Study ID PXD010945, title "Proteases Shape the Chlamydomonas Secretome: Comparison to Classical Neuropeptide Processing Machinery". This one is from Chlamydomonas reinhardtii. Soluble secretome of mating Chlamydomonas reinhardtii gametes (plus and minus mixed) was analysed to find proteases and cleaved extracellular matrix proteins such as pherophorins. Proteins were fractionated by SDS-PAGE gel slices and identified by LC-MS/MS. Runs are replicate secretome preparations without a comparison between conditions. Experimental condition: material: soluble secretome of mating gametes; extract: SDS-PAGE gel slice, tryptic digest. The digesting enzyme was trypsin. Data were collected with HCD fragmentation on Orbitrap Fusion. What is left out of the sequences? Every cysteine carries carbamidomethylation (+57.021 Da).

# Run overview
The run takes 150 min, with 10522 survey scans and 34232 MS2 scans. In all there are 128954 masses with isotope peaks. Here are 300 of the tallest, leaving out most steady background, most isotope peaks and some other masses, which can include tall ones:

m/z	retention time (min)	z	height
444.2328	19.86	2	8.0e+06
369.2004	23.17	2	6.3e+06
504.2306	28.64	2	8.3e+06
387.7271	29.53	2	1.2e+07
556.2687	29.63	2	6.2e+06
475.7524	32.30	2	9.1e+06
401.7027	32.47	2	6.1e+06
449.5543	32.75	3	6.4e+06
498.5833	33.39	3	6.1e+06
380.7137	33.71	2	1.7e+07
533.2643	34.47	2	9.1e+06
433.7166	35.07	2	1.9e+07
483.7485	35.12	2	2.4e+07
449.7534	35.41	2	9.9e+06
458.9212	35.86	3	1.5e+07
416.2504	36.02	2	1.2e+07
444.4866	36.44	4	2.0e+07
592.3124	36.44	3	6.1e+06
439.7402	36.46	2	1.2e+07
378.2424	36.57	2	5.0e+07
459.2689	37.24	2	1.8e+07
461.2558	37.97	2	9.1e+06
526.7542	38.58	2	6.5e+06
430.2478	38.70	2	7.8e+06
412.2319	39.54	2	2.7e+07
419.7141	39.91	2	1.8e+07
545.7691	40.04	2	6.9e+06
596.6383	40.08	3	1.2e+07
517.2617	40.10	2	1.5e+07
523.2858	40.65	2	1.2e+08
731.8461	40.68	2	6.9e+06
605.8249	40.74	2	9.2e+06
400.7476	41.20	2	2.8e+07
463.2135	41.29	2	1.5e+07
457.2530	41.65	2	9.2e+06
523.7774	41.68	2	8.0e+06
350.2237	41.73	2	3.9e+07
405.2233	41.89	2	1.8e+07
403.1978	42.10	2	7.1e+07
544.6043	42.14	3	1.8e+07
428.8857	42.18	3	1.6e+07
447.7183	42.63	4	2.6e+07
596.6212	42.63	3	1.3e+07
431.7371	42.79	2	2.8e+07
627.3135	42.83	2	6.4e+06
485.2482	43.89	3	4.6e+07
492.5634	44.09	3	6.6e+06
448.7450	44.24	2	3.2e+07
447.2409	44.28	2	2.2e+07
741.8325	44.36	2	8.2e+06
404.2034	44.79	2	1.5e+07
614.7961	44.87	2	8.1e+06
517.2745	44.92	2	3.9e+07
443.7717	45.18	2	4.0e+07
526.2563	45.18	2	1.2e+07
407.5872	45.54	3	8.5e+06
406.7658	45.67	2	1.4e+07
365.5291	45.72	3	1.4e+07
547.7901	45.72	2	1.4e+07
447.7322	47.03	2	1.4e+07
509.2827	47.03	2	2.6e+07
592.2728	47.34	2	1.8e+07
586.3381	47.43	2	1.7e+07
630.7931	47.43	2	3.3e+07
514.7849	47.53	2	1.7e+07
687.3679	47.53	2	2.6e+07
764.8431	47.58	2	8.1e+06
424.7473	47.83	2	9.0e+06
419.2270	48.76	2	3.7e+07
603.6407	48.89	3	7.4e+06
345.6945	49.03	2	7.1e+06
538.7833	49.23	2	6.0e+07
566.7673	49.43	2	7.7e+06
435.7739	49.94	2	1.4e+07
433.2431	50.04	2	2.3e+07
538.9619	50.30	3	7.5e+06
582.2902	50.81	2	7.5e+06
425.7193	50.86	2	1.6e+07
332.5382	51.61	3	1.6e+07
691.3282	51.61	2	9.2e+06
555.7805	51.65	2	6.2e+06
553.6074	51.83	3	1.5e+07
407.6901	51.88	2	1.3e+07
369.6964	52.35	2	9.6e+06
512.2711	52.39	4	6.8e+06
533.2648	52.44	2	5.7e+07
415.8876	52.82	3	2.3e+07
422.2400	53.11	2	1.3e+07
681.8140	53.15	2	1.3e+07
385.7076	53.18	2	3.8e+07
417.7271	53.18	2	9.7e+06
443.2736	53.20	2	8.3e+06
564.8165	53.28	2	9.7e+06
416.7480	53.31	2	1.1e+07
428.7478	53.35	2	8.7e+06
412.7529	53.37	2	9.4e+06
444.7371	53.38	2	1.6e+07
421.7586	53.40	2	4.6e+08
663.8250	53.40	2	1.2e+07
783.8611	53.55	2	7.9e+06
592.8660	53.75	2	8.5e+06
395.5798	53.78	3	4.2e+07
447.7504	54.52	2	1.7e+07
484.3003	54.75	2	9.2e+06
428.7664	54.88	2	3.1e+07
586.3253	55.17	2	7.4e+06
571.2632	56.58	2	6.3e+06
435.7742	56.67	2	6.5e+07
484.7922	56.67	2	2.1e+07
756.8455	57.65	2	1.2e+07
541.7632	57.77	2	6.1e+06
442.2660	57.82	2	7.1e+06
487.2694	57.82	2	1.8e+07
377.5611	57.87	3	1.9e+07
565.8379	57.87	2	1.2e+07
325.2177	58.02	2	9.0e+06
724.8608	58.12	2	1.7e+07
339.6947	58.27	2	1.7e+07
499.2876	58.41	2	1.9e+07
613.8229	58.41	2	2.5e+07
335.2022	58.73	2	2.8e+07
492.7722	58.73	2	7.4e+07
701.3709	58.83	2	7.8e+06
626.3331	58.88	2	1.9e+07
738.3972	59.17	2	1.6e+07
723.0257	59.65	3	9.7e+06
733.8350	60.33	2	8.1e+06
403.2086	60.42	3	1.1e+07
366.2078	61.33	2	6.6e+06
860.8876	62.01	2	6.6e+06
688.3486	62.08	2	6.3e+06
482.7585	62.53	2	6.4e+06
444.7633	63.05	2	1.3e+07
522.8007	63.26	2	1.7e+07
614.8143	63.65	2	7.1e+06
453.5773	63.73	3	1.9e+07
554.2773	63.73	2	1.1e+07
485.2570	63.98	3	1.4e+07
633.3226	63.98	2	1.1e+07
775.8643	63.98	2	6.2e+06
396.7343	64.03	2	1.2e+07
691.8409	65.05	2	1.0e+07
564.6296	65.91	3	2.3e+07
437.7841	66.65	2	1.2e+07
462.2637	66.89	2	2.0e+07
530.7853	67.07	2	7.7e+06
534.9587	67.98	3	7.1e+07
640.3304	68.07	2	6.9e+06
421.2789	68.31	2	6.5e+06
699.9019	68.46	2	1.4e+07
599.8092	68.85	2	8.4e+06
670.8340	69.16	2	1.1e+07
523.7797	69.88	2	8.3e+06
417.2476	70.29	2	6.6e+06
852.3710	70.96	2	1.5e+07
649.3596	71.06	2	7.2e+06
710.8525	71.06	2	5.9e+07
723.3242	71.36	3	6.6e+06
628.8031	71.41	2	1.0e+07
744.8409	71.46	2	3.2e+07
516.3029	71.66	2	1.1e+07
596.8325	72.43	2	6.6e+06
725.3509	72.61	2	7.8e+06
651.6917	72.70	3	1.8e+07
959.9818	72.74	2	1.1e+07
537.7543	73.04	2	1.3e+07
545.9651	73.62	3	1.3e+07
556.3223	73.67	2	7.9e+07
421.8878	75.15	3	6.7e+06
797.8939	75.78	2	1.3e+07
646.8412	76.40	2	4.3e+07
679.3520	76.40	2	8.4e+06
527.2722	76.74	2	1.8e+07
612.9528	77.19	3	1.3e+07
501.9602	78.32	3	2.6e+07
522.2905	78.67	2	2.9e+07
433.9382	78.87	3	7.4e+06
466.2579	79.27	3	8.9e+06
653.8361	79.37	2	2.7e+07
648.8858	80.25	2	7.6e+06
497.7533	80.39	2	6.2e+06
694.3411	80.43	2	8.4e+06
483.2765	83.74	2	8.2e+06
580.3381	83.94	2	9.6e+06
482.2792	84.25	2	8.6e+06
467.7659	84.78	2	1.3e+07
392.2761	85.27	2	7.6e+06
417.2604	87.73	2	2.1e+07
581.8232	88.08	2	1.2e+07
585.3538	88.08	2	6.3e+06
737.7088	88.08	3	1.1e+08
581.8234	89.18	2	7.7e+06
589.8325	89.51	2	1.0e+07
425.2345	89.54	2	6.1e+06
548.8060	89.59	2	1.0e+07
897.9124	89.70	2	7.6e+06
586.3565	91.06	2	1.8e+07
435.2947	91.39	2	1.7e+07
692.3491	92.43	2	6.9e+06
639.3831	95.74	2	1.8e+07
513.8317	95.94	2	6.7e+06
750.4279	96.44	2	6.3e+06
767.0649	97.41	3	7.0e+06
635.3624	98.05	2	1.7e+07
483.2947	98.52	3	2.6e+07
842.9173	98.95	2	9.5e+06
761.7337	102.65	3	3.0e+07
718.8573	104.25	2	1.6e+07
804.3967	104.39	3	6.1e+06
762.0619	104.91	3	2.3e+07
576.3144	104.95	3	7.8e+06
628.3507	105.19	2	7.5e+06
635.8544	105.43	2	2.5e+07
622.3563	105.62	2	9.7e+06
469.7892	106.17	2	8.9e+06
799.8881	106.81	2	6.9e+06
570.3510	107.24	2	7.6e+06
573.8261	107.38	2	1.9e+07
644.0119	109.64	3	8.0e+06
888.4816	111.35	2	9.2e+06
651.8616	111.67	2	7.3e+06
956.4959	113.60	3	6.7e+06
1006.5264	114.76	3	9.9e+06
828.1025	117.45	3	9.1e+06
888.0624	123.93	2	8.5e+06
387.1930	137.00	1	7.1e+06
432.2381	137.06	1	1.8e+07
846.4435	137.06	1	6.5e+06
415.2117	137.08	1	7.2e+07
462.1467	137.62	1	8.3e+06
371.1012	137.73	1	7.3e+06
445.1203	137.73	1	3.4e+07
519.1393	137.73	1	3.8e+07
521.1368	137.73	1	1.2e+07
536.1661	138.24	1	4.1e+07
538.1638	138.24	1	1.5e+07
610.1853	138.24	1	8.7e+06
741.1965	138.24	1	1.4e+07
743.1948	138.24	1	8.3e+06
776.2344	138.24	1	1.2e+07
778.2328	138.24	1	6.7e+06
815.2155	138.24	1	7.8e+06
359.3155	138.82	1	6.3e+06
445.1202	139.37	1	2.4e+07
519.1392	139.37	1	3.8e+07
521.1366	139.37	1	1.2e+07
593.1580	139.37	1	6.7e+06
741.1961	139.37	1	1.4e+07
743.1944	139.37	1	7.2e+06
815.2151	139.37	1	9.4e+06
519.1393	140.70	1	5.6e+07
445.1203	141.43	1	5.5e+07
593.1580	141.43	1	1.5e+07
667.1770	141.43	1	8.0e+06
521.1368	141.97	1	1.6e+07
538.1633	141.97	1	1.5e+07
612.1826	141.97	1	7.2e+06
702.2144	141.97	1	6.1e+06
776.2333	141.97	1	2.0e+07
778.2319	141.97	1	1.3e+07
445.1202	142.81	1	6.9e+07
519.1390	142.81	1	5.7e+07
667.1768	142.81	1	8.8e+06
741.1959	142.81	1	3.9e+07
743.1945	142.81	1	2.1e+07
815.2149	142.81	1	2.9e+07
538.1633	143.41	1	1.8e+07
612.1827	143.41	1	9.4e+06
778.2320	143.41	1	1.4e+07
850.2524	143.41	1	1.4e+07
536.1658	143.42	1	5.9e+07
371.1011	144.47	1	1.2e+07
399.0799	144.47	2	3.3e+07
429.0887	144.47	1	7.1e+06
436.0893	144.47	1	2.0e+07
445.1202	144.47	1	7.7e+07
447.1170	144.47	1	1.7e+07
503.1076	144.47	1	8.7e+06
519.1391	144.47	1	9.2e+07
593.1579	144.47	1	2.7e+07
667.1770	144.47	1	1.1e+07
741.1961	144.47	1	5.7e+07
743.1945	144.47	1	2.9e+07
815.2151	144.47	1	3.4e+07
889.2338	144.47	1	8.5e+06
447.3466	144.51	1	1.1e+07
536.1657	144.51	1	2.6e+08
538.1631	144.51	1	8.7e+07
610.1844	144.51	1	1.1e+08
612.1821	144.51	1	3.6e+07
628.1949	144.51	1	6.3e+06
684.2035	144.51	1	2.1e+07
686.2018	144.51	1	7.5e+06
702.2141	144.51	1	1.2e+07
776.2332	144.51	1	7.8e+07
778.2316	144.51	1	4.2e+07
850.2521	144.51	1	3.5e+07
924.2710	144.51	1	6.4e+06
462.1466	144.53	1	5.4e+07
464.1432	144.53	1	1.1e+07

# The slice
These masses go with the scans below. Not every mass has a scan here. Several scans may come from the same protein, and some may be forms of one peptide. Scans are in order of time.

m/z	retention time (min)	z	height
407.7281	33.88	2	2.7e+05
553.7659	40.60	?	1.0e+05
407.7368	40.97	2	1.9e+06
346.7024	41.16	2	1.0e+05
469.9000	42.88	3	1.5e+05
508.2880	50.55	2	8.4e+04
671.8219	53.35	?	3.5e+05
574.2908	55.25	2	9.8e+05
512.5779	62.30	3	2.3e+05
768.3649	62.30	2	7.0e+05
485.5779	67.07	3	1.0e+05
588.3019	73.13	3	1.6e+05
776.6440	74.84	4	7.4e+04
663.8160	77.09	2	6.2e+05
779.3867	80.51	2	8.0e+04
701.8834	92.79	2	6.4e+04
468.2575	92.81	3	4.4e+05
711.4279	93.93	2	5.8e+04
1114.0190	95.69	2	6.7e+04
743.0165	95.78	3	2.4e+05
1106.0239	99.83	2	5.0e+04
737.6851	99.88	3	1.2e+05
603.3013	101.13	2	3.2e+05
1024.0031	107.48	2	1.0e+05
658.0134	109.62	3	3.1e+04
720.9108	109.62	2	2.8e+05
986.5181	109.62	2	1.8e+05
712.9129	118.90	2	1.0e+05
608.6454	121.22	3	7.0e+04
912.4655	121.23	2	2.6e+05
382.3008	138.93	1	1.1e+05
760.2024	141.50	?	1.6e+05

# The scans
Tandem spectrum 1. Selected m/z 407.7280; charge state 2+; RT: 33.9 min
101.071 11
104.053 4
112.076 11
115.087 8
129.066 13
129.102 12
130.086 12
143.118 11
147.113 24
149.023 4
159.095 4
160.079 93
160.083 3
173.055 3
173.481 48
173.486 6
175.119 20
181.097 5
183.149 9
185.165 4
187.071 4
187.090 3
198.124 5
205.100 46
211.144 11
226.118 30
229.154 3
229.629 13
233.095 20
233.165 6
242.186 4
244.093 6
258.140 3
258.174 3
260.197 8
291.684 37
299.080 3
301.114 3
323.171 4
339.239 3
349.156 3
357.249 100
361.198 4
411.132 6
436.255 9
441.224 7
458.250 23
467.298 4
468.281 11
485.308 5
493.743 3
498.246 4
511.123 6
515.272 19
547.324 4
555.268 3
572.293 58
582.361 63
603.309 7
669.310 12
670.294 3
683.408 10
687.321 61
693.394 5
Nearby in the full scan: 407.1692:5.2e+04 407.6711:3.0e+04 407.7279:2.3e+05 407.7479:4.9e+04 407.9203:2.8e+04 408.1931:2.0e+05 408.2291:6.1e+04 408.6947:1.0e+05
Best candidate: MTPQPLK
Reliability: 99%
Competing matches: none found
Protein: S1 motif domain-containing protein (CHLRE_12g490000v5, A0A2K3D261)
Labelled peaks: 147.113 (y1); 260.197 (y2); 357.249 (y3); 485.308 (y4); 582.361 (y5); 291.684 (y5++); 683.408 (y6); 233.095 (b2); 129.102 (y1-H2O); 130.086 (y1-NH3); 242.186 (y2-H2O); 339.239 (y3-H2O); 467.298 (y4-H2O); 468.281 (y4-NH3); 205.100 (a2); 323.171 (internal PQP); 436.255 (internal PQPL); 101.071 (Q immonium); 104.053 (M immonium)
Probable co-eluting peptide: GADGGPWR, charge 2, m/z 408.19; its peaks: 129.066 (b2); 175.119 (y1); 244.093 (b3); 301.114 (b4); 361.198 (y2); 458.250 (y3); 515.272 (y4); 572.293 (y5); 687.321 (y6)

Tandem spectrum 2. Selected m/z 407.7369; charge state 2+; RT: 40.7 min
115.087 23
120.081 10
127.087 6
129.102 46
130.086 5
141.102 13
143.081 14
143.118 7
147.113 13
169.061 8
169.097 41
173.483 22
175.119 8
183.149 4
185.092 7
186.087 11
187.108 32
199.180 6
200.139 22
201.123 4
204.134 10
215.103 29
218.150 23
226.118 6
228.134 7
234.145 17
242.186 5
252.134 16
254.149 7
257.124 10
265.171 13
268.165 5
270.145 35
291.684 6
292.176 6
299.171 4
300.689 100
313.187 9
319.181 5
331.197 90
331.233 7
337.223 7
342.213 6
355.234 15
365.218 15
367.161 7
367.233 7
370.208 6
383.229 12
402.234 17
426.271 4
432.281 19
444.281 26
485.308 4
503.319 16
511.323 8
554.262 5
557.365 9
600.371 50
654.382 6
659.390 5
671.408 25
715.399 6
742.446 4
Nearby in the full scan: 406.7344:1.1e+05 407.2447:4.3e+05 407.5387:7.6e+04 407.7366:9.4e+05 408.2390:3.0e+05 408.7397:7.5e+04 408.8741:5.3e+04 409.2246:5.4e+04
Best candidate: VDPATIKA
Reliability: 99%
Competing matches: none found
Protein: NADH:flavin oxidoreductase/NADH oxidase N-terminal domain-containing protein (CHLRE_17g727300v5, A8J6R7)
Labelled peaks: 218.150 (y2); 331.233 (y3); 432.281 (y4); 503.319 (y5); 600.371 (y6); 300.689 (y6++); 715.399 (y7); 215.103 (b2); 200.139 (y2-H2O); 201.123 (y2-NH3); 485.308 (y5-H2O); 291.684 (y6-H2O++); 292.176 (y6-NH3++); 187.108 (a2); 252.134 (internal PAT-H2O); 270.145 (internal PAT); 383.229 (internal PATI); 511.323 (internal PATIK)
Probable co-eluting peptide: AANILPSK, charge 2, m/z 407.24; its peaks: 143.081 (b2); 147.113 (y1); 234.145 (y2); 257.124 (b3); 331.197 (y3); 370.208 (b4); 444.281 (y4); 557.365 (y5); 671.408 (y6); 742.446 (y7)

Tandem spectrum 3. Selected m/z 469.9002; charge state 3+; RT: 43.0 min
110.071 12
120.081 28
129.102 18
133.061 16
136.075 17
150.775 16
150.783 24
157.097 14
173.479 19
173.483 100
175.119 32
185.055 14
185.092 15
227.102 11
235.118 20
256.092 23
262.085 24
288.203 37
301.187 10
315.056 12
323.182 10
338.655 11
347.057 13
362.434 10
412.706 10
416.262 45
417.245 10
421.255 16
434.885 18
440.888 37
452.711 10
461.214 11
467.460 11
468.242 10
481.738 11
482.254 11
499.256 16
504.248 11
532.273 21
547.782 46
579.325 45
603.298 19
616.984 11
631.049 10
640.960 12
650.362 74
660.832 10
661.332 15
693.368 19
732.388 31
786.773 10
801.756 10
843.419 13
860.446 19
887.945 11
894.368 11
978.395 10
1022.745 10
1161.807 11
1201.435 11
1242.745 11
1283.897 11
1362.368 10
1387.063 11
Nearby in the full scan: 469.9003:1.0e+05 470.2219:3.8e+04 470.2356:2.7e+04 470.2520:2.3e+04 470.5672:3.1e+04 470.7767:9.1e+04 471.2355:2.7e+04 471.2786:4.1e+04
Best candidate: SPEPHQSLDEIR
Reliability: 99%
Competing matches: none found
Protein: Protein kinase domain-containing protein (CHLRE_10g466350v5, A0A2K3DC99)
Labelled peaks: 175.119 (y1); 288.203 (y2); 417.245 (y3); 532.273 (y4); 323.182 (y5++); 732.388 (y6); 860.446 (y7); 499.256 (y8++); 547.782 (y9++); 660.832 (y11++); 440.888 (y11+++); 185.092 (b2); 338.655 (b6++); 843.419 (y7-NH3); 603.298 (y10-H2O++); 157.097 (a2); 461.214 (internal PEPH); 110.071 (H immonium); 661.332 (y11++ iso1)

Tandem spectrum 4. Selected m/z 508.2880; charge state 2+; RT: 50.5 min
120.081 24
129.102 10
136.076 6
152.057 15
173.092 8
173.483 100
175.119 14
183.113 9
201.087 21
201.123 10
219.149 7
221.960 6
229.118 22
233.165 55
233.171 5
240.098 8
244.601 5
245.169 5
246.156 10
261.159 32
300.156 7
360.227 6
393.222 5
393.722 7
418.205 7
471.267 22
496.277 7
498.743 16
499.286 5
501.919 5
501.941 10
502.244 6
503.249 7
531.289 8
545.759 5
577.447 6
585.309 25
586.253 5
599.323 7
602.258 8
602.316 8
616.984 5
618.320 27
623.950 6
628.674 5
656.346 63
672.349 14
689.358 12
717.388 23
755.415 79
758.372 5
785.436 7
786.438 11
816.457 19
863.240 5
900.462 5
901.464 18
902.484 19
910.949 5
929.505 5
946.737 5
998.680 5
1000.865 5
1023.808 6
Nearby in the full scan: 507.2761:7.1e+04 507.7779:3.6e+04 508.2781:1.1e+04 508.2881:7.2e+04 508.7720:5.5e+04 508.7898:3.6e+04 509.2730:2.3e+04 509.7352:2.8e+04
Best candidate: IFVANPAQR
Reliability: 99%
Competing matches: none found
Protein: Protein kinase domain-containing protein (CHLRE_10g466350v5, A0A2K3DC99)
Labelled peaks: 175.119 (y1); 471.267 (y4); 585.309 (y5); 656.346 (y6); 755.415 (y7); 902.484 (y8); 261.159 (b2); 360.227 (b3); 233.165 (a2); 499.286 (precursor-H2O++); 120.081 (F immonium)
Probable co-eluting peptide: AEVVSLGDAR, charge 2, m/z 508.77; its peaks: 201.087 (b2); 246.156 (y2); 300.156 (b3); 418.205 (y4); 531.289 (y5); 618.320 (y6); 717.388 (y7); 816.457 (y8)

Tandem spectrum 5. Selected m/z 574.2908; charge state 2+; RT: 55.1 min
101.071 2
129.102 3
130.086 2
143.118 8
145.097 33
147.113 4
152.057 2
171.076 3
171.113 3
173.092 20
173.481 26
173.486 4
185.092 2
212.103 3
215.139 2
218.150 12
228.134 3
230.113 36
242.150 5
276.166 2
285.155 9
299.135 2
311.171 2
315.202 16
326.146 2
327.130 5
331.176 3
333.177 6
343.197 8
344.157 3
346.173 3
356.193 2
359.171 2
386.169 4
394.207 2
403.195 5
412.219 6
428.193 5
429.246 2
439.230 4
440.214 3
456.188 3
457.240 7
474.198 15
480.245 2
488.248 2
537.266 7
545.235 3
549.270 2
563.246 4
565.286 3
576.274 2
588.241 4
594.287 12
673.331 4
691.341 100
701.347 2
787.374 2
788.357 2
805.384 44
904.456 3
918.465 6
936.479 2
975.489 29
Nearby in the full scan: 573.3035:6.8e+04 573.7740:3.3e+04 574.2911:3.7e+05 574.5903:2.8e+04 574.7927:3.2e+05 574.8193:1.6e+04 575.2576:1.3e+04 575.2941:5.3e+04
Best candidate: TAGLNPGGFDAK
Reliability: 99%
Competing matches: none found
Protein: NADH:flavin oxidoreductase/NADH oxidase N-terminal domain-containing protein (CHLRE_17g727300v5, A8J6R7)
Labelled peaks: 147.113 (y1); 218.150 (y2); 333.177 (y3); 480.245 (y4); 537.266 (y5); 594.287 (y6); 691.341 (y7); 346.173 (y7++); 805.384 (y8); 403.195 (y8++); 918.465 (y9); 975.489 (y10); 488.248 (y10++); 173.092 (b2); 230.113 (b3); 343.197 (b4); 457.240 (b5); 129.102 (y1-H2O); 130.086 (y1-NH3); 576.274 (y6-H2O); 673.331 (y7-H2O); 787.374 (y8-H2O); 788.357 (y8-NH3); 212.103 (b3-H2O); 439.230 (b5-H2O); 440.214 (b5-NH3); 145.097 (a2); 315.202 (a4); 429.246 (a5); 565.286 (precursor-H2O++); 143.118 (internal GL-CO); 171.113 (internal GL); 228.134 (internal LN); 242.150 (internal AGL); 285.155 (internal GLN); 326.146 (internal NPGG); 356.193 (internal AGLN); 359.171 (internal PGGF); 474.198 (internal PGGFD); 545.235 (internal PGGFDA)

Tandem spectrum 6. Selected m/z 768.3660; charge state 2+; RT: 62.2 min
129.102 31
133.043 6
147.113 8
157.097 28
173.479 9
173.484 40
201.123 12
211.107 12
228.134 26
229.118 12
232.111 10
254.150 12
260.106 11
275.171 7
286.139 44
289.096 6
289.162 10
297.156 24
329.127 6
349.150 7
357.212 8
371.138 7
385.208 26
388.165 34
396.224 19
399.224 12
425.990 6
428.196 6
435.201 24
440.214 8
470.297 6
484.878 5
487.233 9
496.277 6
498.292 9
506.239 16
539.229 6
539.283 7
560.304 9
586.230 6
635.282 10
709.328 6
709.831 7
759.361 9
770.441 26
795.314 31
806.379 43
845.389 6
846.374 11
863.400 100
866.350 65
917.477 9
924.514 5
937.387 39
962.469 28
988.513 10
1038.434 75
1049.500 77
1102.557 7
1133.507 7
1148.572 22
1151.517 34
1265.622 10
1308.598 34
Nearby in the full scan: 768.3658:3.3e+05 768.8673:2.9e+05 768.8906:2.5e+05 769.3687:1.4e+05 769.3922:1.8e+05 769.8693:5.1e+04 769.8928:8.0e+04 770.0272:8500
Best candidate: GVEVLTAACEACQK
Reliability: 99%
Competing matches: none found
Protein: S1 motif domain-containing protein (CHLRE_12g490000v5, A0A2K3D261)
Labelled peaks: 147.113 (y1); 275.171 (y2); 435.201 (y3); 506.239 (y4); 635.282 (y5); 795.314 (y6); 866.350 (y7); 937.387 (y8); 1038.434 (y9); 1151.517 (y10); 157.097 (b2); 286.139 (b3); 385.208 (b4); 498.292 (b5); 1133.507 (y10-H2O); 129.102 (a2); 357.212 (a4); 470.297 (a5); 759.361 (precursor-H2O++); 133.043 (C(cam) immonium)
Probable co-eluting peptide: ASIYNAM[Oxidation]PIEGVQK, charge 2, m/z 768.89; its peaks: 560.304 (y5); 770.441 (y7); 917.477 (y8); 988.513 (y9); 1102.557 (y10); 1265.622 (y11)

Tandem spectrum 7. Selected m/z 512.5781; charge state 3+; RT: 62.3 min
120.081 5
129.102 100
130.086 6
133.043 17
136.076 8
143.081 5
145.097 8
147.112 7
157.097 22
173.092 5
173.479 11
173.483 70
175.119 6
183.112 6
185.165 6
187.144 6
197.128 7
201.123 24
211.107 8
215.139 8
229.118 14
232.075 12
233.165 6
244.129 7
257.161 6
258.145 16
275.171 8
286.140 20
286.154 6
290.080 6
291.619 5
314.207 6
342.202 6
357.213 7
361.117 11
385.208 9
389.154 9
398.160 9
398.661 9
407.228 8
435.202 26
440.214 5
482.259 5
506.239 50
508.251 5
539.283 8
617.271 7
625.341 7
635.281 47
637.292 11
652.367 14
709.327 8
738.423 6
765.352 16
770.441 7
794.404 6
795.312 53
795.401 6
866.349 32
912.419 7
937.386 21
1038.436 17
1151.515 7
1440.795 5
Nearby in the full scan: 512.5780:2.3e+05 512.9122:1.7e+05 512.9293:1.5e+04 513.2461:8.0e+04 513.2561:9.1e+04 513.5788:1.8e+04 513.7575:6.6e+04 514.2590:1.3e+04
The same neutral mass as scan 6, in a different charge state and at about the same time. Shared peaks include scan 6's y3, y4, y5, y6, y7, y8, y9 and y10.
Best candidate: GVEVLTAACEACQK
Reliability: 99%
Competing matches: none found
Protein: S1 motif domain-containing protein (CHLRE_12g490000v5, A0A2K3D261)
Labelled peaks: 147.112 (y1); 275.171 (y2); 435.202 (y3); 506.239 (y4); 635.281 (y5); 795.312 (y6); 398.160 (y6++); 866.349 (y7); 937.386 (y8); 1038.436 (y9); 1151.515 (y10); 157.097 (b2); 286.140 (b3); 385.208 (b4); 130.086 (y1-NH3); 257.161 (y2-H2O); 617.271 (y5-H2O); 389.154 (y6-H2O++); 652.367 (b7-H2O); 129.102 (a2); 258.145 (a3); 357.213 (a4); 143.081 (internal AA); 145.097 (internal TA-CO); 173.092 (internal TA); 187.144 (internal LT-CO); 197.128 (internal LT-H2O); 201.123 (internal VE-CO); 211.107 (internal VE-H2O); 215.139 (internal LT); 229.118 (internal VE); 232.075 (internal AC); 244.129 (internal TAA); 290.080 (internal CE); 314.207 (internal VLT); 342.202 (internal EVL); 361.117 (internal ACE); 133.043 (C(cam) immonium)
Probable co-eluting peptide: IFQEEFGR, charge 2, m/z 513.26; its peaks: 175.119 (y1); 508.251 (y4); 637.292 (y5); 765.352 (y6); 912.419 (y7)

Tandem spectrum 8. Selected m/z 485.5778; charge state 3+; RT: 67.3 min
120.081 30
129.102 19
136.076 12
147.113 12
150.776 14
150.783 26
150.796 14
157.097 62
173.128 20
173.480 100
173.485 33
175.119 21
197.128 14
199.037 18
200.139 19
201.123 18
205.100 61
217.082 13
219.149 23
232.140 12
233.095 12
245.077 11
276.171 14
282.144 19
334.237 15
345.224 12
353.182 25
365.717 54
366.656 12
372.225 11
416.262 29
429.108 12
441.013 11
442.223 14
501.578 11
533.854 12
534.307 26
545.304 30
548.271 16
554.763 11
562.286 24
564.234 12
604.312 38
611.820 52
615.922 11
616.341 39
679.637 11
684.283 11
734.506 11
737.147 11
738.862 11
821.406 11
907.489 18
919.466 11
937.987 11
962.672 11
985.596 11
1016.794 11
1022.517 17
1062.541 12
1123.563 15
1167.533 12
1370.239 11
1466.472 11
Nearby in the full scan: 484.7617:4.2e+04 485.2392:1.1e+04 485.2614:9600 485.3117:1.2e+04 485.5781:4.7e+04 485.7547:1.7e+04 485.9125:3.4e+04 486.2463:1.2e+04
Best candidate: TMVTDEGDAIFKK
Reliability: 90%
Competing matches: none found
Protein: S1 motif domain-containing protein (CHLRE_12g490000v5, A0A2K3D261)
Labelled peaks: 147.113 (y1); 907.489 (y8); 1022.517 (y9); 1123.563 (y10); 562.286 (y10++); 611.820 (y11++); 233.095 (b2); 129.102 (y1-H2O); 205.100 (a2); 120.081 (F immonium)

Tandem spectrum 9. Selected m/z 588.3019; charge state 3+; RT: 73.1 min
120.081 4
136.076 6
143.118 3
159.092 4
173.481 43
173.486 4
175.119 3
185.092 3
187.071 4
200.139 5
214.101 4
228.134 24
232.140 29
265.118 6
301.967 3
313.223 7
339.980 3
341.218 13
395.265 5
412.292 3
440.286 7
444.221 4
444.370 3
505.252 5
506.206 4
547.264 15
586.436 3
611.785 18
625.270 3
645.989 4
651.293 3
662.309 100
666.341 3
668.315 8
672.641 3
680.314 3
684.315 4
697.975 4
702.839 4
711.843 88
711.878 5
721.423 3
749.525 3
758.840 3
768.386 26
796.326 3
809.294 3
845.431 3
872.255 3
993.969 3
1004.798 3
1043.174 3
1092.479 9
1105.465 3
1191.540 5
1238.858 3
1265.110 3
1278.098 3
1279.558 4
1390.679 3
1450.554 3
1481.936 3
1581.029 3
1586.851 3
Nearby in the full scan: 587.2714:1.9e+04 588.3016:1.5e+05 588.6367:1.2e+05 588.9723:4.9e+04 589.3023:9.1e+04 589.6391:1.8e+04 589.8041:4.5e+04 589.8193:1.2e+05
Best candidate: GGLLVTECAYVRPDGR
Reliability: 99%
Competing matches: none found
Protein: NADH:flavin oxidoreductase/NADH oxidase N-terminal domain-containing protein (CHLRE_17g727300v5, A8J6R7)
Labelled peaks: 175.119 (y1); 232.140 (y2); 444.221 (y4); 547.264 (y9++); 611.785 (y10++); 662.309 (y11++); 711.843 (y12++); 768.386 (y13++); 228.134 (b3); 341.218 (b4); 440.286 (b5); 214.101 (y4-NH3++); 845.431 (y7-NH3); 702.839 (y12-H2O++); 200.139 (a3); 313.223 (a4); 412.292 (a5); 136.076 (Y immonium)

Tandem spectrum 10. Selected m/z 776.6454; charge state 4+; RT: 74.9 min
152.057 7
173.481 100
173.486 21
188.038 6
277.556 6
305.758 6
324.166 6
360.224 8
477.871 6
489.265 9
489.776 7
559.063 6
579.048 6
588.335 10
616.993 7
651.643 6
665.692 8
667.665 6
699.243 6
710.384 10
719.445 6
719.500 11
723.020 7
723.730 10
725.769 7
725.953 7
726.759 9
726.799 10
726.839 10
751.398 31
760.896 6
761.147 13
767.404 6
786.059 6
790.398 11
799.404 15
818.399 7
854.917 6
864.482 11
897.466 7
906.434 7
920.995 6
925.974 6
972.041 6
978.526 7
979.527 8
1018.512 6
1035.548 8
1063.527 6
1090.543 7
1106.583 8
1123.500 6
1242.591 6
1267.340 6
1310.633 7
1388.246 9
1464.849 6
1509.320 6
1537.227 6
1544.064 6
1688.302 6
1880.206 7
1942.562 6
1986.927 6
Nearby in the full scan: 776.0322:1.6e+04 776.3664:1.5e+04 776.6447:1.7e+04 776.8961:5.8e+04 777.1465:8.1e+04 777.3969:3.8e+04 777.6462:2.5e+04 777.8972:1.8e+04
Best candidate: VSHSSLVGSKPTVCASPVGM[Oxidation]AGNLYVEGGVK
Reliability: 90%
Competing matches: none found
Protein: NADH:flavin oxidoreductase/NADH oxidase N-terminal domain-containing protein (CHLRE_17g727300v5, A8J6R7)
Labelled peaks: 360.224 (y4); 489.265 (y5); 588.335 (y6); 751.398 (y7); 864.482 (y8); 978.526 (y9); 1035.548 (y10); 1106.583 (y11); 1310.633 (y13); 324.166 (b3); 710.384 (b7); 767.404 (b8); 799.404 (b16++); 897.466 (b18++); 925.974 (b19++); 1063.527 (b22++); 1018.512 (y10-NH3); 790.398 (b16-H2O++); 979.527 (y9 iso1)

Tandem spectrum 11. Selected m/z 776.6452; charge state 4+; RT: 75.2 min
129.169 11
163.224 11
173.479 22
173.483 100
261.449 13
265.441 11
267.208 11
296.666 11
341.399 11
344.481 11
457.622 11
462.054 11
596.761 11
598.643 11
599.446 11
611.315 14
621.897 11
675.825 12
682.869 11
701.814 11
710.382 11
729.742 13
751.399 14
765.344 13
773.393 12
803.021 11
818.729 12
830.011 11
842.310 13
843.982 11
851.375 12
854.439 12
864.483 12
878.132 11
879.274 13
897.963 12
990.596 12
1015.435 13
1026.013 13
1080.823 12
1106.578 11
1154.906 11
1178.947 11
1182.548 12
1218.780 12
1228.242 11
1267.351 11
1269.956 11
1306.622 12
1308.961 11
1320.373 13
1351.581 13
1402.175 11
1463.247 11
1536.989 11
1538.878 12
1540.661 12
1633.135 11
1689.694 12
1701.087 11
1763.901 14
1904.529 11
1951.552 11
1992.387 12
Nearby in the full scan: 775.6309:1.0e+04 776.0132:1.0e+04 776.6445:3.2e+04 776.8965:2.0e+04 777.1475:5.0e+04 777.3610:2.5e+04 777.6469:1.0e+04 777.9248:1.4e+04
Same precursor as scan 10 and at about the same time. Shared peaks include scan 10's b7, y7, y8 and y11.
Best candidate: VSHSSLVGSKPTVCASPVGM[Oxidation]AGNLYVEGGVK
Reliability: 60%
Competing matches: another sequence or form [40%]
Protein: NADH:flavin oxidoreductase/NADH oxidase N-terminal domain-containing protein (CHLRE_17g727300v5, A8J6R7), if the peptide is right
Labelled peaks: 751.399 (y7); 864.483 (y8); 1106.578 (y11); 611.315 (b6); 710.382 (b7); 854.439 (b9); 598.643 (b18+++); 1026.013 (b21-H2O++)

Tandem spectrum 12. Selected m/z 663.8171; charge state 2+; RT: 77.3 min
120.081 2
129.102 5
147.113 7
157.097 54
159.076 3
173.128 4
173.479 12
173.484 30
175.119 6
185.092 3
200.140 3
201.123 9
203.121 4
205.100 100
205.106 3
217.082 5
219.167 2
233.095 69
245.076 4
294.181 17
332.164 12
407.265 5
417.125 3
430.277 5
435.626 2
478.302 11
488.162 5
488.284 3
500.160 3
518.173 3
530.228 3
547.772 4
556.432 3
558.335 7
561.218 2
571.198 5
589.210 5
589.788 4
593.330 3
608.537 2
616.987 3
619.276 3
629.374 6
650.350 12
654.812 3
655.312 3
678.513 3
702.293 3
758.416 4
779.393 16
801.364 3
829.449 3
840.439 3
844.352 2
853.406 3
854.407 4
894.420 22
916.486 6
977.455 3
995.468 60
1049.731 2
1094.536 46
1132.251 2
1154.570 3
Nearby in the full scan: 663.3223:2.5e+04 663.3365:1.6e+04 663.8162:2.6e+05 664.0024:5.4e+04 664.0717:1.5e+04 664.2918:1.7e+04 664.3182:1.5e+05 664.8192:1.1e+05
Relative to scan 8, the neutral mass is about 128.09 Da lighter. Shared peaks include scan 8's b2 and y1. Moved by the same mass, divided by the ion's charge: that scan's y8 to 779.393 (y7 here), y9 to 894.420 (y8 here), y10 to 995.468 (y9 here), y11++ to 547.772 (y10++ here).
Best candidate: TMVTDEGDAIFK
Reliability: 99%
Competing matches: none found
Protein: S1 motif domain-containing protein (CHLRE_12g490000v5, A0A2K3D261)
Labelled peaks: 147.113 (y1); 294.181 (y2); 407.265 (y3); 478.302 (y4); 593.330 (y5); 650.350 (y6); 779.393 (y7); 894.420 (y8); 995.468 (y9); 1094.536 (y10); 547.772 (y10++); 233.095 (b2); 332.164 (b3); 129.102 (y1-H2O); 977.455 (y9-H2O); 530.228 (b5-H2O); 205.100 (a2); 654.812 (precursor-H2O++); 173.128 (internal VT-CO); 201.123 (internal VT); 217.082 (internal TD); 245.076 (internal DE); 417.125 (internal DEGD); 120.081 (F immonium); 655.312 (precursor-H2O++ iso1)

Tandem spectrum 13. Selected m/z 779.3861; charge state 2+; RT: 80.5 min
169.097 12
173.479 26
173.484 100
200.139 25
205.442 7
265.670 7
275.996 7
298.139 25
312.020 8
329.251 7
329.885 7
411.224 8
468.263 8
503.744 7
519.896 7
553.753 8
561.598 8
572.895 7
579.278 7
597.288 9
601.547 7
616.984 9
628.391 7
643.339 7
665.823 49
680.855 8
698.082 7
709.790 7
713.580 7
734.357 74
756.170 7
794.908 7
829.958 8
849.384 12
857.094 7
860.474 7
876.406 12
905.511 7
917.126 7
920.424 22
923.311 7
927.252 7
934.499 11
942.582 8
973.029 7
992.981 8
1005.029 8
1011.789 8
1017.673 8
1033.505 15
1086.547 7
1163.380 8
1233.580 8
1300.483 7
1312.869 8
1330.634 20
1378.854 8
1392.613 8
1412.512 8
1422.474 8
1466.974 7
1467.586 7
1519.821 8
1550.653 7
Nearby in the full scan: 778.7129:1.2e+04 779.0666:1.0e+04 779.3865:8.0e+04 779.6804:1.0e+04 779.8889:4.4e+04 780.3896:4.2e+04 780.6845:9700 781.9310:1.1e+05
Best candidate: NLPAELADPNNFSR
Reliability: 90%
Competing matches: none found
Protein: Protein kinase domain-containing protein (CHLRE_10g466350v5, A0A2K3DC99)
Labelled peaks: 734.357 (y6); 849.384 (y7); 920.424 (y8); 1033.505 (y9); 1233.580 (y11); 1330.634 (y12); 665.823 (y12++); 200.139 (a2); 298.139 (internal PAE); 411.224 (internal LPAE); 597.288 (internal PAELAD)

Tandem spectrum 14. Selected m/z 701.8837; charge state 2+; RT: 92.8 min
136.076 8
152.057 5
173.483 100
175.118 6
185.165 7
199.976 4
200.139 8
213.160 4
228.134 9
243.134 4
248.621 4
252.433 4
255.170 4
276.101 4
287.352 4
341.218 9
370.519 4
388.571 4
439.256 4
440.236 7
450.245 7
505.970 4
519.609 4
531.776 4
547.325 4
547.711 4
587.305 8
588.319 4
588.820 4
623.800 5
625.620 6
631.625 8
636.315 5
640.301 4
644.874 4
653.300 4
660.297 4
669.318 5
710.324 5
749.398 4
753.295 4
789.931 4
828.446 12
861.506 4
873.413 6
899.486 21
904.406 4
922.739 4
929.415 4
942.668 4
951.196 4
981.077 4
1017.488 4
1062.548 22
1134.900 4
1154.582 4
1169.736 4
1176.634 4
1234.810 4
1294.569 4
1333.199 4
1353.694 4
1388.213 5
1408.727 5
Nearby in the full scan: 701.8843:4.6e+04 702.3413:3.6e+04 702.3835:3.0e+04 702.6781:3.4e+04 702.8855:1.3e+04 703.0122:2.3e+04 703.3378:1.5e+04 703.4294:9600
Best candidate: GGILYAQLFHAGR
Reliability: 99%
Competing matches: none found
Protein: NADH:flavin oxidoreductase/NADH oxidase N-terminal domain-containing protein (CHLRE_17g727300v5, A8J6R7)
Labelled peaks: 175.118 (y1); 440.236 (y4); 587.305 (y5); 828.446 (y7); 899.486 (y8); 450.245 (y8++); 1062.548 (y9); 531.776 (y9++); 588.319 (y10++); 228.134 (b3); 341.218 (b4); 200.139 (a3); 136.076 (Y immonium); 588.820 (y10++ iso1)

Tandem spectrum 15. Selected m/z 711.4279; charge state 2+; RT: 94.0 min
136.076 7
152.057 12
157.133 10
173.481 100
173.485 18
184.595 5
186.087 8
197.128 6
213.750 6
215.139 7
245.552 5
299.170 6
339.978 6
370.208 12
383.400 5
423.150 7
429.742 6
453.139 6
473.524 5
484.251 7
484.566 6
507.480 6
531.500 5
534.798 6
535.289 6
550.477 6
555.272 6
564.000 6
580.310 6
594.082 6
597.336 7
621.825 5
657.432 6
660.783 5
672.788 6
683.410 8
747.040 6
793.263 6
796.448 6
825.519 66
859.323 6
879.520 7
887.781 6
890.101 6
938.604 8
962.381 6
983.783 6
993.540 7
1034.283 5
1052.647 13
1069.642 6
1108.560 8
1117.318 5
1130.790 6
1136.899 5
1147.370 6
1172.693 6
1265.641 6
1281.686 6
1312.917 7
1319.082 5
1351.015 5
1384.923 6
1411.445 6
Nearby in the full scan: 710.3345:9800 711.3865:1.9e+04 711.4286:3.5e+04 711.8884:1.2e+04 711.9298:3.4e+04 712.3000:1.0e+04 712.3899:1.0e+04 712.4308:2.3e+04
Best candidate: IANANLPALVAAGVK
Reliability: 85%
Competing matches: another sequence or form [15%]
Protein: NADH:flavin oxidoreductase/NADH oxidase N-terminal domain-containing protein (CHLRE_17g727300v5, A8J6R7)
Labelled peaks: 657.432 (y7); 825.519 (y9); 938.604 (y10); 1052.647 (y11); 299.170 (b3); 370.208 (b4); 484.251 (b5); 597.336 (b6); 580.310 (b6-NH3); 157.133 (a2)

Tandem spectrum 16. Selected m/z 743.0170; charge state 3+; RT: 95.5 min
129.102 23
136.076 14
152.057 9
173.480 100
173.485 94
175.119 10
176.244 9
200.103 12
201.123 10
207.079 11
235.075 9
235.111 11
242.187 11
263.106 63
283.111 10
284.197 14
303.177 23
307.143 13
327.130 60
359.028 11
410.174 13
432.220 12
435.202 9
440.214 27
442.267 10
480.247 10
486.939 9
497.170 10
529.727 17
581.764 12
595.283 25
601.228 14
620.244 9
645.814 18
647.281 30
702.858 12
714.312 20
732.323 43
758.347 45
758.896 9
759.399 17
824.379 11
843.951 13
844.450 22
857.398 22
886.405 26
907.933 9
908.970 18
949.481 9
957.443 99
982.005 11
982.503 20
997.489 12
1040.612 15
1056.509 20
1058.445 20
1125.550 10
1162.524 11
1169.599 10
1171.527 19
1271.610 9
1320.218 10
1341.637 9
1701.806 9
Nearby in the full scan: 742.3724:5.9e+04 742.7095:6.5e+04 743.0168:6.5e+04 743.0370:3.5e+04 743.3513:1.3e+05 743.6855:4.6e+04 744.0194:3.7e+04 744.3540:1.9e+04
Best candidate: M[Oxidation]SPGTELPNDLVAQYYEQR
Reliability: 99%
Competing matches: none found
Protein: NADH:flavin oxidoreductase/NADH oxidase N-terminal domain-containing protein (CHLRE_17g727300v5, A8J6R7)
Labelled peaks: 175.119 (y1); 303.177 (y2); 432.220 (y3); 595.283 (y4); 758.347 (y5); 886.405 (y6); 957.443 (y7); 1056.509 (y8); 1169.599 (y9); 235.075 (b2); 732.323 (b7); 1058.445 (b10); 1171.527 (b11); 1341.637 (b13); 601.228 (b6-H2O); 714.312 (b7-H2O); 207.079 (a2); 284.197 (internal LVA); 327.130 (internal PND); 440.214 (internal LPND); 136.076 (Y immonium)

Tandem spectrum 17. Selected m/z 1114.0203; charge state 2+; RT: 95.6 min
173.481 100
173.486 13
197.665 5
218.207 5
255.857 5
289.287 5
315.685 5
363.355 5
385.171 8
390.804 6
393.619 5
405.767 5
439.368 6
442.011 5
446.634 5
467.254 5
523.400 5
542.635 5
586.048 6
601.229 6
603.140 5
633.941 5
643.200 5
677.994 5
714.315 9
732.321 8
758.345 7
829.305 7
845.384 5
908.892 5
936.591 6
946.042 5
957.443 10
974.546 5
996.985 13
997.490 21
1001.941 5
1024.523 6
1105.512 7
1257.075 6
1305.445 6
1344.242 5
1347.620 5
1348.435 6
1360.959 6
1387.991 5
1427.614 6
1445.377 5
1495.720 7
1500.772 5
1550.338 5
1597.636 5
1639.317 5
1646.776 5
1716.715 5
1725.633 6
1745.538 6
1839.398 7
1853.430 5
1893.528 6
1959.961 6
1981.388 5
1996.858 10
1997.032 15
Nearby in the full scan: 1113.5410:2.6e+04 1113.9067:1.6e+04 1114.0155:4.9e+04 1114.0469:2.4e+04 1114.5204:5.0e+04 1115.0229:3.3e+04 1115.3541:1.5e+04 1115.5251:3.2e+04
Same neutral mass as scan 16, in a different charge state and at about the same time. The peaks in common include scan 16's b7, y5 and y7.
Best candidate: M[Oxidation]SPGTELPNDLVAQYYEQR
Reliability: 60%
Competing matches: another sequence or form [40%]
Protein: NADH:flavin oxidoreductase/NADH oxidase N-terminal domain-containing protein (CHLRE_17g727300v5, A8J6R7), if the peptide is right
Labelled peaks: 758.345 (y5); 957.443 (y7); 1495.720 (y12); 996.985 (y17++); 732.321 (b7); 601.229 (b6-H2O); 714.315 (b7-H2O); 1105.512 (precursor-NH3++); 997.490 (y17++ iso1)

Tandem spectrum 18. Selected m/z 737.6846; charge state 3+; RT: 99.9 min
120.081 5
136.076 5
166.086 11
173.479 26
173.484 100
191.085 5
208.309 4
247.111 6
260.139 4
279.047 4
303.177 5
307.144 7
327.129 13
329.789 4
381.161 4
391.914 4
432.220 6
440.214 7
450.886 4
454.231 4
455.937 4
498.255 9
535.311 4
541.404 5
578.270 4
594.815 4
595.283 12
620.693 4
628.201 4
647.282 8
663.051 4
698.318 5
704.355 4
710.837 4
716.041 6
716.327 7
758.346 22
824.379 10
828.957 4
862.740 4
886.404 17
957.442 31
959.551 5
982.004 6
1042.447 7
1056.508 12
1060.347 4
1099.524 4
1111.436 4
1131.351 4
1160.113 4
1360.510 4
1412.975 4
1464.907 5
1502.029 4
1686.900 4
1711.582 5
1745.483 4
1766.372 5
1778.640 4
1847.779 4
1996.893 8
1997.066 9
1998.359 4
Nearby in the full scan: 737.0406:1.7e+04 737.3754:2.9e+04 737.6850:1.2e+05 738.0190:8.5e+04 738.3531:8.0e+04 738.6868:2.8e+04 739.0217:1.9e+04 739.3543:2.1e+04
Against scan 16, the neutral mass is about 16.00 Da lighter. The peaks in common include that scan's y2, y3, y4, y5, y6, y7 and y8. Shifted by that mass: scan 16's b7 to 716.327, b10 to 1042.447.
Best candidate: MSPGTELPNDLVAQYYEQR
Reliability: 99%
Competing matches: none found
Protein: NADH:flavin oxidoreductase/NADH oxidase N-terminal domain-containing protein (CHLRE_17g727300v5, A8J6R7)
Labelled peaks: 303.177 (y2); 432.220 (y3); 595.283 (y4); 758.346 (y5); 886.404 (y6); 957.442 (y7); 1056.508 (y8); 716.327 (b7); 1042.447 (b10); 698.318 (b7-H2O); 191.085 (a2); 327.129 (internal PND); 440.214 (internal LPND); 454.231 (internal ELPN); 498.255 (internal PGTEL); 136.076 (Y immonium)

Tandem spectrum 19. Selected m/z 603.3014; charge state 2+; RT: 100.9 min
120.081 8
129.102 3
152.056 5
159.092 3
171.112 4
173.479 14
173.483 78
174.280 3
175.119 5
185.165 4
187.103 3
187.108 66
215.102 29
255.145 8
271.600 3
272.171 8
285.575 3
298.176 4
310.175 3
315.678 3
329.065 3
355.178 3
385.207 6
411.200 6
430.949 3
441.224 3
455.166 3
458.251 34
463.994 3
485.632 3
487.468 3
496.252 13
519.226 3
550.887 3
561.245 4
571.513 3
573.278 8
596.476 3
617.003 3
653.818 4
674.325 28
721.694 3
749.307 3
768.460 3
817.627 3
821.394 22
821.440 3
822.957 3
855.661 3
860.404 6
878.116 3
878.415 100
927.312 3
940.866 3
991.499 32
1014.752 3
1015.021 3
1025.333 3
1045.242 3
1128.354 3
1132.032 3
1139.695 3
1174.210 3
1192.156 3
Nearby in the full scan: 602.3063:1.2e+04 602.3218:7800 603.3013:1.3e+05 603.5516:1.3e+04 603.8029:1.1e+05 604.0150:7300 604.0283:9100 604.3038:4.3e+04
Best candidate: DVIGFTDWPR
Reliability: 99%
Competing matches: none found
Protein: NADH:flavin oxidoreductase/NADH oxidase N-terminal domain-containing protein (CHLRE_17g727300v5, A8J6R7)
Labelled peaks: 175.119 (y1); 272.171 (y2); 458.251 (y3); 573.278 (y4); 674.325 (y5); 821.394 (y6); 411.200 (y6++); 878.415 (y7); 991.499 (y8); 496.252 (y8++); 215.102 (b2); 385.207 (b4); 255.145 (y2-NH3); 441.224 (y3-NH3); 860.404 (y7-H2O); 310.175 (b3-H2O); 187.108 (a2); 171.112 (internal IG); 120.081 (F immonium); 159.092 (W immonium)

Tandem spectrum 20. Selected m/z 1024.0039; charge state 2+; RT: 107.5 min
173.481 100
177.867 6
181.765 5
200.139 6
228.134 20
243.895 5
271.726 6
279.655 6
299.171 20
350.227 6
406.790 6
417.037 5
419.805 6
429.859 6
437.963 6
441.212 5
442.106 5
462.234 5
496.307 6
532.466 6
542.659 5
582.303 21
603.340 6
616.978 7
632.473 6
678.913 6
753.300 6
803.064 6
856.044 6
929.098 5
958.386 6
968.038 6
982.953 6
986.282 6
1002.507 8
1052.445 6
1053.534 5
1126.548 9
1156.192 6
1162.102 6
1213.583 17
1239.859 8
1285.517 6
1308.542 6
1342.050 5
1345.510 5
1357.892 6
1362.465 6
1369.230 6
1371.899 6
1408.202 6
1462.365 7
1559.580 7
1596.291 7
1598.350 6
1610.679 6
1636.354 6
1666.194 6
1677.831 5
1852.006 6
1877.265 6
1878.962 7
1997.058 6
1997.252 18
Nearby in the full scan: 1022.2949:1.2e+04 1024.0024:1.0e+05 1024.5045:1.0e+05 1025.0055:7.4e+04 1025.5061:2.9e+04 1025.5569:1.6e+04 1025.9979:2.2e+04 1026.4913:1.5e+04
Best candidate: NLAYVCLSTLNSEPYFR
Reliability: 90%
Competing matches: none found
Protein: NADH:flavin oxidoreductase/NADH oxidase N-terminal domain-containing protein (CHLRE_17g727300v5, A8J6R7)
Labelled peaks: 582.303 (y4); 1126.548 (y9); 1213.583 (y10); 228.134 (b2); 299.171 (b3); 462.234 (b4); 200.139 (a2)

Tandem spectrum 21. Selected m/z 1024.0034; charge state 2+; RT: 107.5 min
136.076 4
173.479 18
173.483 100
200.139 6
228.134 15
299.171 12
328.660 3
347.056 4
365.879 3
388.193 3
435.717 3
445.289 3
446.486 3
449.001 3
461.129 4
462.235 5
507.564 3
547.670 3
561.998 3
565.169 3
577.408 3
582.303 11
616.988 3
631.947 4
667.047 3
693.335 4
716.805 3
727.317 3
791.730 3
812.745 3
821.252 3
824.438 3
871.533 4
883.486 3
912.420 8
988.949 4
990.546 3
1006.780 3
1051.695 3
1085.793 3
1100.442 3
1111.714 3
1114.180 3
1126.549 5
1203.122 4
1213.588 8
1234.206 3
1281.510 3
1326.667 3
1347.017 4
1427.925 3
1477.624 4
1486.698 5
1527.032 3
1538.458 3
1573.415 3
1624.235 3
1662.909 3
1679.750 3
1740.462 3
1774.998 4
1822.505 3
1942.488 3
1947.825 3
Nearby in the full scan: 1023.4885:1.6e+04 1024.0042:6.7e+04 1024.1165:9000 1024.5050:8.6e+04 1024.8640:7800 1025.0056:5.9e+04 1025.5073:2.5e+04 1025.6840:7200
The same precursor as scan 20 and at about the same time. The peaks in common include scan 20's b2, b3, b4, y4, y9 and y10.
Best candidate: NLAYVCLSTLNSEPYFR
Reliability: 99%
Competing matches: none found
Protein: NADH:flavin oxidoreductase/NADH oxidase N-terminal domain-containing protein (CHLRE_17g727300v5, A8J6R7)
Labelled peaks: 582.303 (y4); 912.420 (y7); 1126.549 (y9); 1213.588 (y10); 1326.667 (y11); 1486.698 (y12); 228.134 (b2); 299.171 (b3); 462.235 (b4); 693.335 (y5-H2O); 200.139 (a2); 136.076 (Y immonium)

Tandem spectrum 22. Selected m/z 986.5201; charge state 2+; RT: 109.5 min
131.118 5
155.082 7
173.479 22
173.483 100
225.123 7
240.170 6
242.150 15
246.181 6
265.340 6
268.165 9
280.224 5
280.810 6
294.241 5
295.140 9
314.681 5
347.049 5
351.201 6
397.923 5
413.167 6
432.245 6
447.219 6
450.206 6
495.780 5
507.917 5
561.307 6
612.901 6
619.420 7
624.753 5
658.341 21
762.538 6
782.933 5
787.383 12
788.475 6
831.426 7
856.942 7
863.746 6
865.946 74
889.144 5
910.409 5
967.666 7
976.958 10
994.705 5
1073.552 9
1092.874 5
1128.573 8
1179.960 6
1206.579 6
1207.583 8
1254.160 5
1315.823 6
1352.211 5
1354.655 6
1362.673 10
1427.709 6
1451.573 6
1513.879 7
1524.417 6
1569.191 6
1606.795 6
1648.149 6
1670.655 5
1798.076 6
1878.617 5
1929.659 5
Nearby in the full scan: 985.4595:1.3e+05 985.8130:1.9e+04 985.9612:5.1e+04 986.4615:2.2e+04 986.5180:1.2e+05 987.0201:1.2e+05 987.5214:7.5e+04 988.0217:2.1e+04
Best candidate: IQPGITFSDLIEPEADVK
Reliability: 90%
Competing matches: none found
Protein: NADH:flavin oxidoreductase/NADH oxidase N-terminal domain-containing protein (CHLRE_17g727300v5, A8J6R7)
Labelled peaks: 246.181 (y2); 432.245 (y4); 658.341 (y6); 787.383 (y7); 1128.573 (y10); 1362.673 (y12); 865.946 (y16++); 242.150 (b2); 856.942 (y16-H2O++); 225.123 (b2-NH3); 268.165 (internal PGI); 413.167 (internal PEAD)

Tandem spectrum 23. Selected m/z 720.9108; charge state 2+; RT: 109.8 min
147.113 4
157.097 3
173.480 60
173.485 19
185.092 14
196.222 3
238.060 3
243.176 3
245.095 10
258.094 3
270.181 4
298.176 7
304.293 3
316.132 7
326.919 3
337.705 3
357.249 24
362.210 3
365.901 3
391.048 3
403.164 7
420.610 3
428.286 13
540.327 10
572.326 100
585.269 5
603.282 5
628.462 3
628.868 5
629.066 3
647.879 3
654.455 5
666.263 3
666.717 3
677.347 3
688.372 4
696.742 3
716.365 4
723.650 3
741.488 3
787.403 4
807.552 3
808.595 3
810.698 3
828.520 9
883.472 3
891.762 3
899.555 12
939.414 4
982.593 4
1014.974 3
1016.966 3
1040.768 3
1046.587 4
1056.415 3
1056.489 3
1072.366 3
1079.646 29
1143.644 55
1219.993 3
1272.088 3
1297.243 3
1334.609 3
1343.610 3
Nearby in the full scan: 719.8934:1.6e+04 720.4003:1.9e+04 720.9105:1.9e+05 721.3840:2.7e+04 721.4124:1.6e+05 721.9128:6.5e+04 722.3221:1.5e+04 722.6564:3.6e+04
Best candidate: [Acetyl]-AALPM[Oxidation]ASSLIAPLK
Reliability: 99%
Competing matches: none found
Protein: NADH:flavin oxidoreductase/NADH oxidase N-terminal domain-containing protein (CHLRE_17g727300v5, A8J6R7)
Labelled peaks: 147.113 (y1); 357.249 (y3); 428.286 (y4); 654.455 (y6); 741.488 (y7); 828.520 (y8); 899.555 (y9); 1046.587 (y10); 1143.644 (y11); 572.326 (y11++); 628.868 (y12++); 185.092 (b2); 298.176 (b3); 982.593 (y10-CH4SO); 1079.646 (y11-CH4SO); 540.327 (y11-CH4SO++); 157.097 (a2); 270.181 (a3); 245.095 (internal PM[Oxidation]); 316.132 (internal PM[Oxidation]A); 403.164 (internal PM[Oxidation]AS); 603.282 (internal PM[Oxidation]ASSL)

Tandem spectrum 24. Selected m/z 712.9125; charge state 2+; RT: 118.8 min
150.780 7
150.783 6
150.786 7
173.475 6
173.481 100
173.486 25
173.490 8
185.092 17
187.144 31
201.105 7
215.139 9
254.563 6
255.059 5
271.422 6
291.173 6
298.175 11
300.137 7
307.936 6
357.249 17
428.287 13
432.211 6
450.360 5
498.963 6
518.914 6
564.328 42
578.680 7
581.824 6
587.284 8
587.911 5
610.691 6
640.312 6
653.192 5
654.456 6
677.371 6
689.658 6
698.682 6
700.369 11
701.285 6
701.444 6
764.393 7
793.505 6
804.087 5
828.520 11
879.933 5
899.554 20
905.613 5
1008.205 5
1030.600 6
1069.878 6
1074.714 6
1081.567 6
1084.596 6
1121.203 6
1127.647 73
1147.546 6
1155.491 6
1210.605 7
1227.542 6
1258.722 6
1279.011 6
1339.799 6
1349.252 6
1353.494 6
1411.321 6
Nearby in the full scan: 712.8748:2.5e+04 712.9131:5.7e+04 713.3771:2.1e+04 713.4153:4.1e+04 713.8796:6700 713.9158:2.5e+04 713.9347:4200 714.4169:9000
Compared with scan 23, this peptide measures about 16.00 Da lighter. The peaks in common include scan 23's b2, b3, y3, y4, y6, y8 and y9. Moved by the same mass, divided by the ion's charge: scan 23's y10 to 1030.600, y11 to 1127.647, y11++ to 564.328.
Best candidate: [Acetyl]-AALPMASSLIAPLK
Reliability: 99%
Competing matches: none found
Protein: NADH:flavin oxidoreductase/NADH oxidase N-terminal domain-containing protein (CHLRE_17g727300v5, A8J6R7)
Labelled peaks: 357.249 (y3); 428.287 (y4); 654.456 (y6); 828.520 (y8); 899.554 (y9); 1030.600 (y10); 1127.647 (y11); 564.328 (y11++); 185.092 (b2); 298.175 (b3); 300.137 (internal PMA); 587.284 (internal PMASSL)

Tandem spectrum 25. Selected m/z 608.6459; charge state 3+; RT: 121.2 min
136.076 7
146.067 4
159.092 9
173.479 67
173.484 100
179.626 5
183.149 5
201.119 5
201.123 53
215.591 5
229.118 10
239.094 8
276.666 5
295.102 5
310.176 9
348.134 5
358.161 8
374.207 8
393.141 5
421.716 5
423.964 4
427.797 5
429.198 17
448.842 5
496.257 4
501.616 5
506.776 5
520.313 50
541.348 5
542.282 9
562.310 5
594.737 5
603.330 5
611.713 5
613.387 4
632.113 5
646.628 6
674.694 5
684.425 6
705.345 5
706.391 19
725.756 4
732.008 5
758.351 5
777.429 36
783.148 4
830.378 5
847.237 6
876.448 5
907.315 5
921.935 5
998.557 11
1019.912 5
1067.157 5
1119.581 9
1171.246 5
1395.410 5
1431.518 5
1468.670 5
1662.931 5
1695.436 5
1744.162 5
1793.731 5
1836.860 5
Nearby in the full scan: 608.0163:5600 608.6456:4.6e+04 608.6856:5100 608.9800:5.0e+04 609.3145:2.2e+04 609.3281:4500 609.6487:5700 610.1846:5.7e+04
Best candidate: DLEALYDNIAWPLYK
Reliability: 99%
Competing matches: none found
Protein: S1 motif domain-containing protein (CHLRE_12g490000v5, A0A2K3D261)
Labelled peaks: 310.176 (y2); 520.313 (y4); 706.391 (y5); 777.429 (y6); 1119.581 (y9); 229.118 (b2); 358.161 (b3); 429.198 (b4); 542.282 (b5); 705.345 (b6); 201.123 (a2); 374.207 (internal PLY); 393.141 (internal YDN); 136.076 (Y immonium); 159.092 (W immonium)

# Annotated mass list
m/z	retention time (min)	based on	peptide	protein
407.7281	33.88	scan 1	MTPQPLK	S1 motif domain-containing protein (A0A2K3D261)
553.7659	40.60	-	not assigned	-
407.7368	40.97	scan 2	VDPATIKA	NADH:flavin oxidoreductase/NADH oxidase N-terminal domain-containing protein (A8J6R7)
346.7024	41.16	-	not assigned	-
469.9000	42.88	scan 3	SPEPHQSLDEIR	Protein kinase domain-containing protein (A0A2K3DC99)
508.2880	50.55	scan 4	IFVANPAQR	Protein kinase domain-containing protein (A0A2K3DC99)
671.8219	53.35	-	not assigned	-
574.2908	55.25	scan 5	TAGLNPGGFDAK	NADH:flavin oxidoreductase/NADH oxidase N-terminal domain-containing protein (A8J6R7)
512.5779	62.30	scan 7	GVEVLTAACEACQK	S1 motif domain-containing protein (A0A2K3D261)
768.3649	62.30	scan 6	GVEVLTAACEACQK	S1 motif domain-containing protein (A0A2K3D261)
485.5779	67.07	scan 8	TMVTDEGDAIFKK	S1 motif domain-containing protein (A0A2K3D261)
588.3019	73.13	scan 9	GGLLVTECAYVRPDGR	NADH:flavin oxidoreductase/NADH oxidase N-terminal domain-containing protein (A8J6R7)
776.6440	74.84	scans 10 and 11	VSHSSLVGSKPTVCASPVGM[Oxidation]AGNLYVEGGVK	NADH:flavin oxidoreductase/NADH oxidase N-terminal domain-containing protein (A8J6R7)
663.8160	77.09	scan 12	TMVTDEGDAIFK	S1 motif domain-containing protein (A0A2K3D261)
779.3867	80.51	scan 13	NLPAELADPNNFSR	Protein kinase domain-containing protein (A0A2K3DC99)
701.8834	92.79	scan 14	GGILYAQLFHAGR	NADH:flavin oxidoreductase/NADH oxidase N-terminal domain-containing protein (A8J6R7)
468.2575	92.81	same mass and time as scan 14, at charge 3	GGILYAQLFHAGR	NADH:flavin oxidoreductase/NADH oxidase N-terminal domain-containing protein (A8J6R7)
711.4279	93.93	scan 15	IANANLPALVAAGVK	NADH:flavin oxidoreductase/NADH oxidase N-terminal domain-containing protein (A8J6R7)
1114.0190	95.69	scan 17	M[Oxidation]SPGTELPNDLVAQYYEQR (uncertain)	NADH:flavin oxidoreductase/NADH oxidase N-terminal domain-containing protein (A8J6R7), if the peptide is right
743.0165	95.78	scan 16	M[Oxidation]SPGTELPNDLVAQYYEQR	NADH:flavin oxidoreductase/NADH oxidase N-terminal domain-containing protein (A8J6R7)
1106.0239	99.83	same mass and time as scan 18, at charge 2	MSPGTELPNDLVAQYYEQR	NADH:flavin oxidoreductase/NADH oxidase N-terminal domain-containing protein (A8J6R7)
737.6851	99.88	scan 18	MSPGTELPNDLVAQYYEQR	NADH:flavin oxidoreductase/NADH oxidase N-terminal domain-containing protein (A8J6R7)
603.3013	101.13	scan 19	DVIGFTDWPR	NADH:flavin oxidoreductase/NADH oxidase N-terminal domain-containing protein (A8J6R7)
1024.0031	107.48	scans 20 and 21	NLAYVCLSTLNSEPYFR	NADH:flavin oxidoreductase/NADH oxidase N-terminal domain-containing protein (A8J6R7)
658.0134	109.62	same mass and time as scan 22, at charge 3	IQPGITFSDLIEPEADVK	NADH:flavin oxidoreductase/NADH oxidase N-terminal domain-containing protein (A8J6R7)
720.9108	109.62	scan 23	[Acetyl]-AALPM[Oxidation]ASSLIAPLK	NADH:flavin oxidoreductase/NADH oxidase N-terminal domain-containing protein (A8J6R7)
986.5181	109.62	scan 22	IQPGITFSDLIEPEADVK	NADH:flavin oxidoreductase/NADH oxidase N-terminal domain-containing protein (A8J6R7)
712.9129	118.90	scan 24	[Acetyl]-AALPMASSLIAPLK	NADH:flavin oxidoreductase/NADH oxidase N-terminal domain-containing protein (A8J6R7)
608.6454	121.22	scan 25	DLEALYDNIAWPLYK	S1 motif domain-containing protein (A0A2K3D261)
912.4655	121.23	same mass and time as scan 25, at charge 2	DLEALYDNIAWPLYK	S1 motif domain-containing protein (A0A2K3D261)
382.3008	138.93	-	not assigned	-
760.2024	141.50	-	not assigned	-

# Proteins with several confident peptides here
- Scans 1, 6, 7, 8, 12 and 25: 5 peptides of S1 motif domain-containing protein (CHLRE_12g490000v5, A0A2K3D261). These scans cover residues 123-137, 148-160, 189-195 and 252-265 of its 333 residues.
- Scans 2, 5, 9, 10, 14, 15, 16, 18, 19, 20, 21, 22, 23 and 24: 11 peptides of NADH:flavin oxidoreductase/NADH oxidase N-terminal domain-containing protein (CHLRE_17g727300v5, A8J6R7). These scans cover residues 2-15, 35-53, 57-72, 100-143, 236-253, 267-283, 338-364 and 374-391 of its 391 residues. Scans 11 and 17 may belong here too.
- Scans 3, 4 and 13: 3 peptides of Protein kinase domain-containing protein (CHLRE_10g466350v5, A0A2K3DC99). These scans cover residues 239-247 and 262-287 of its 575 residues.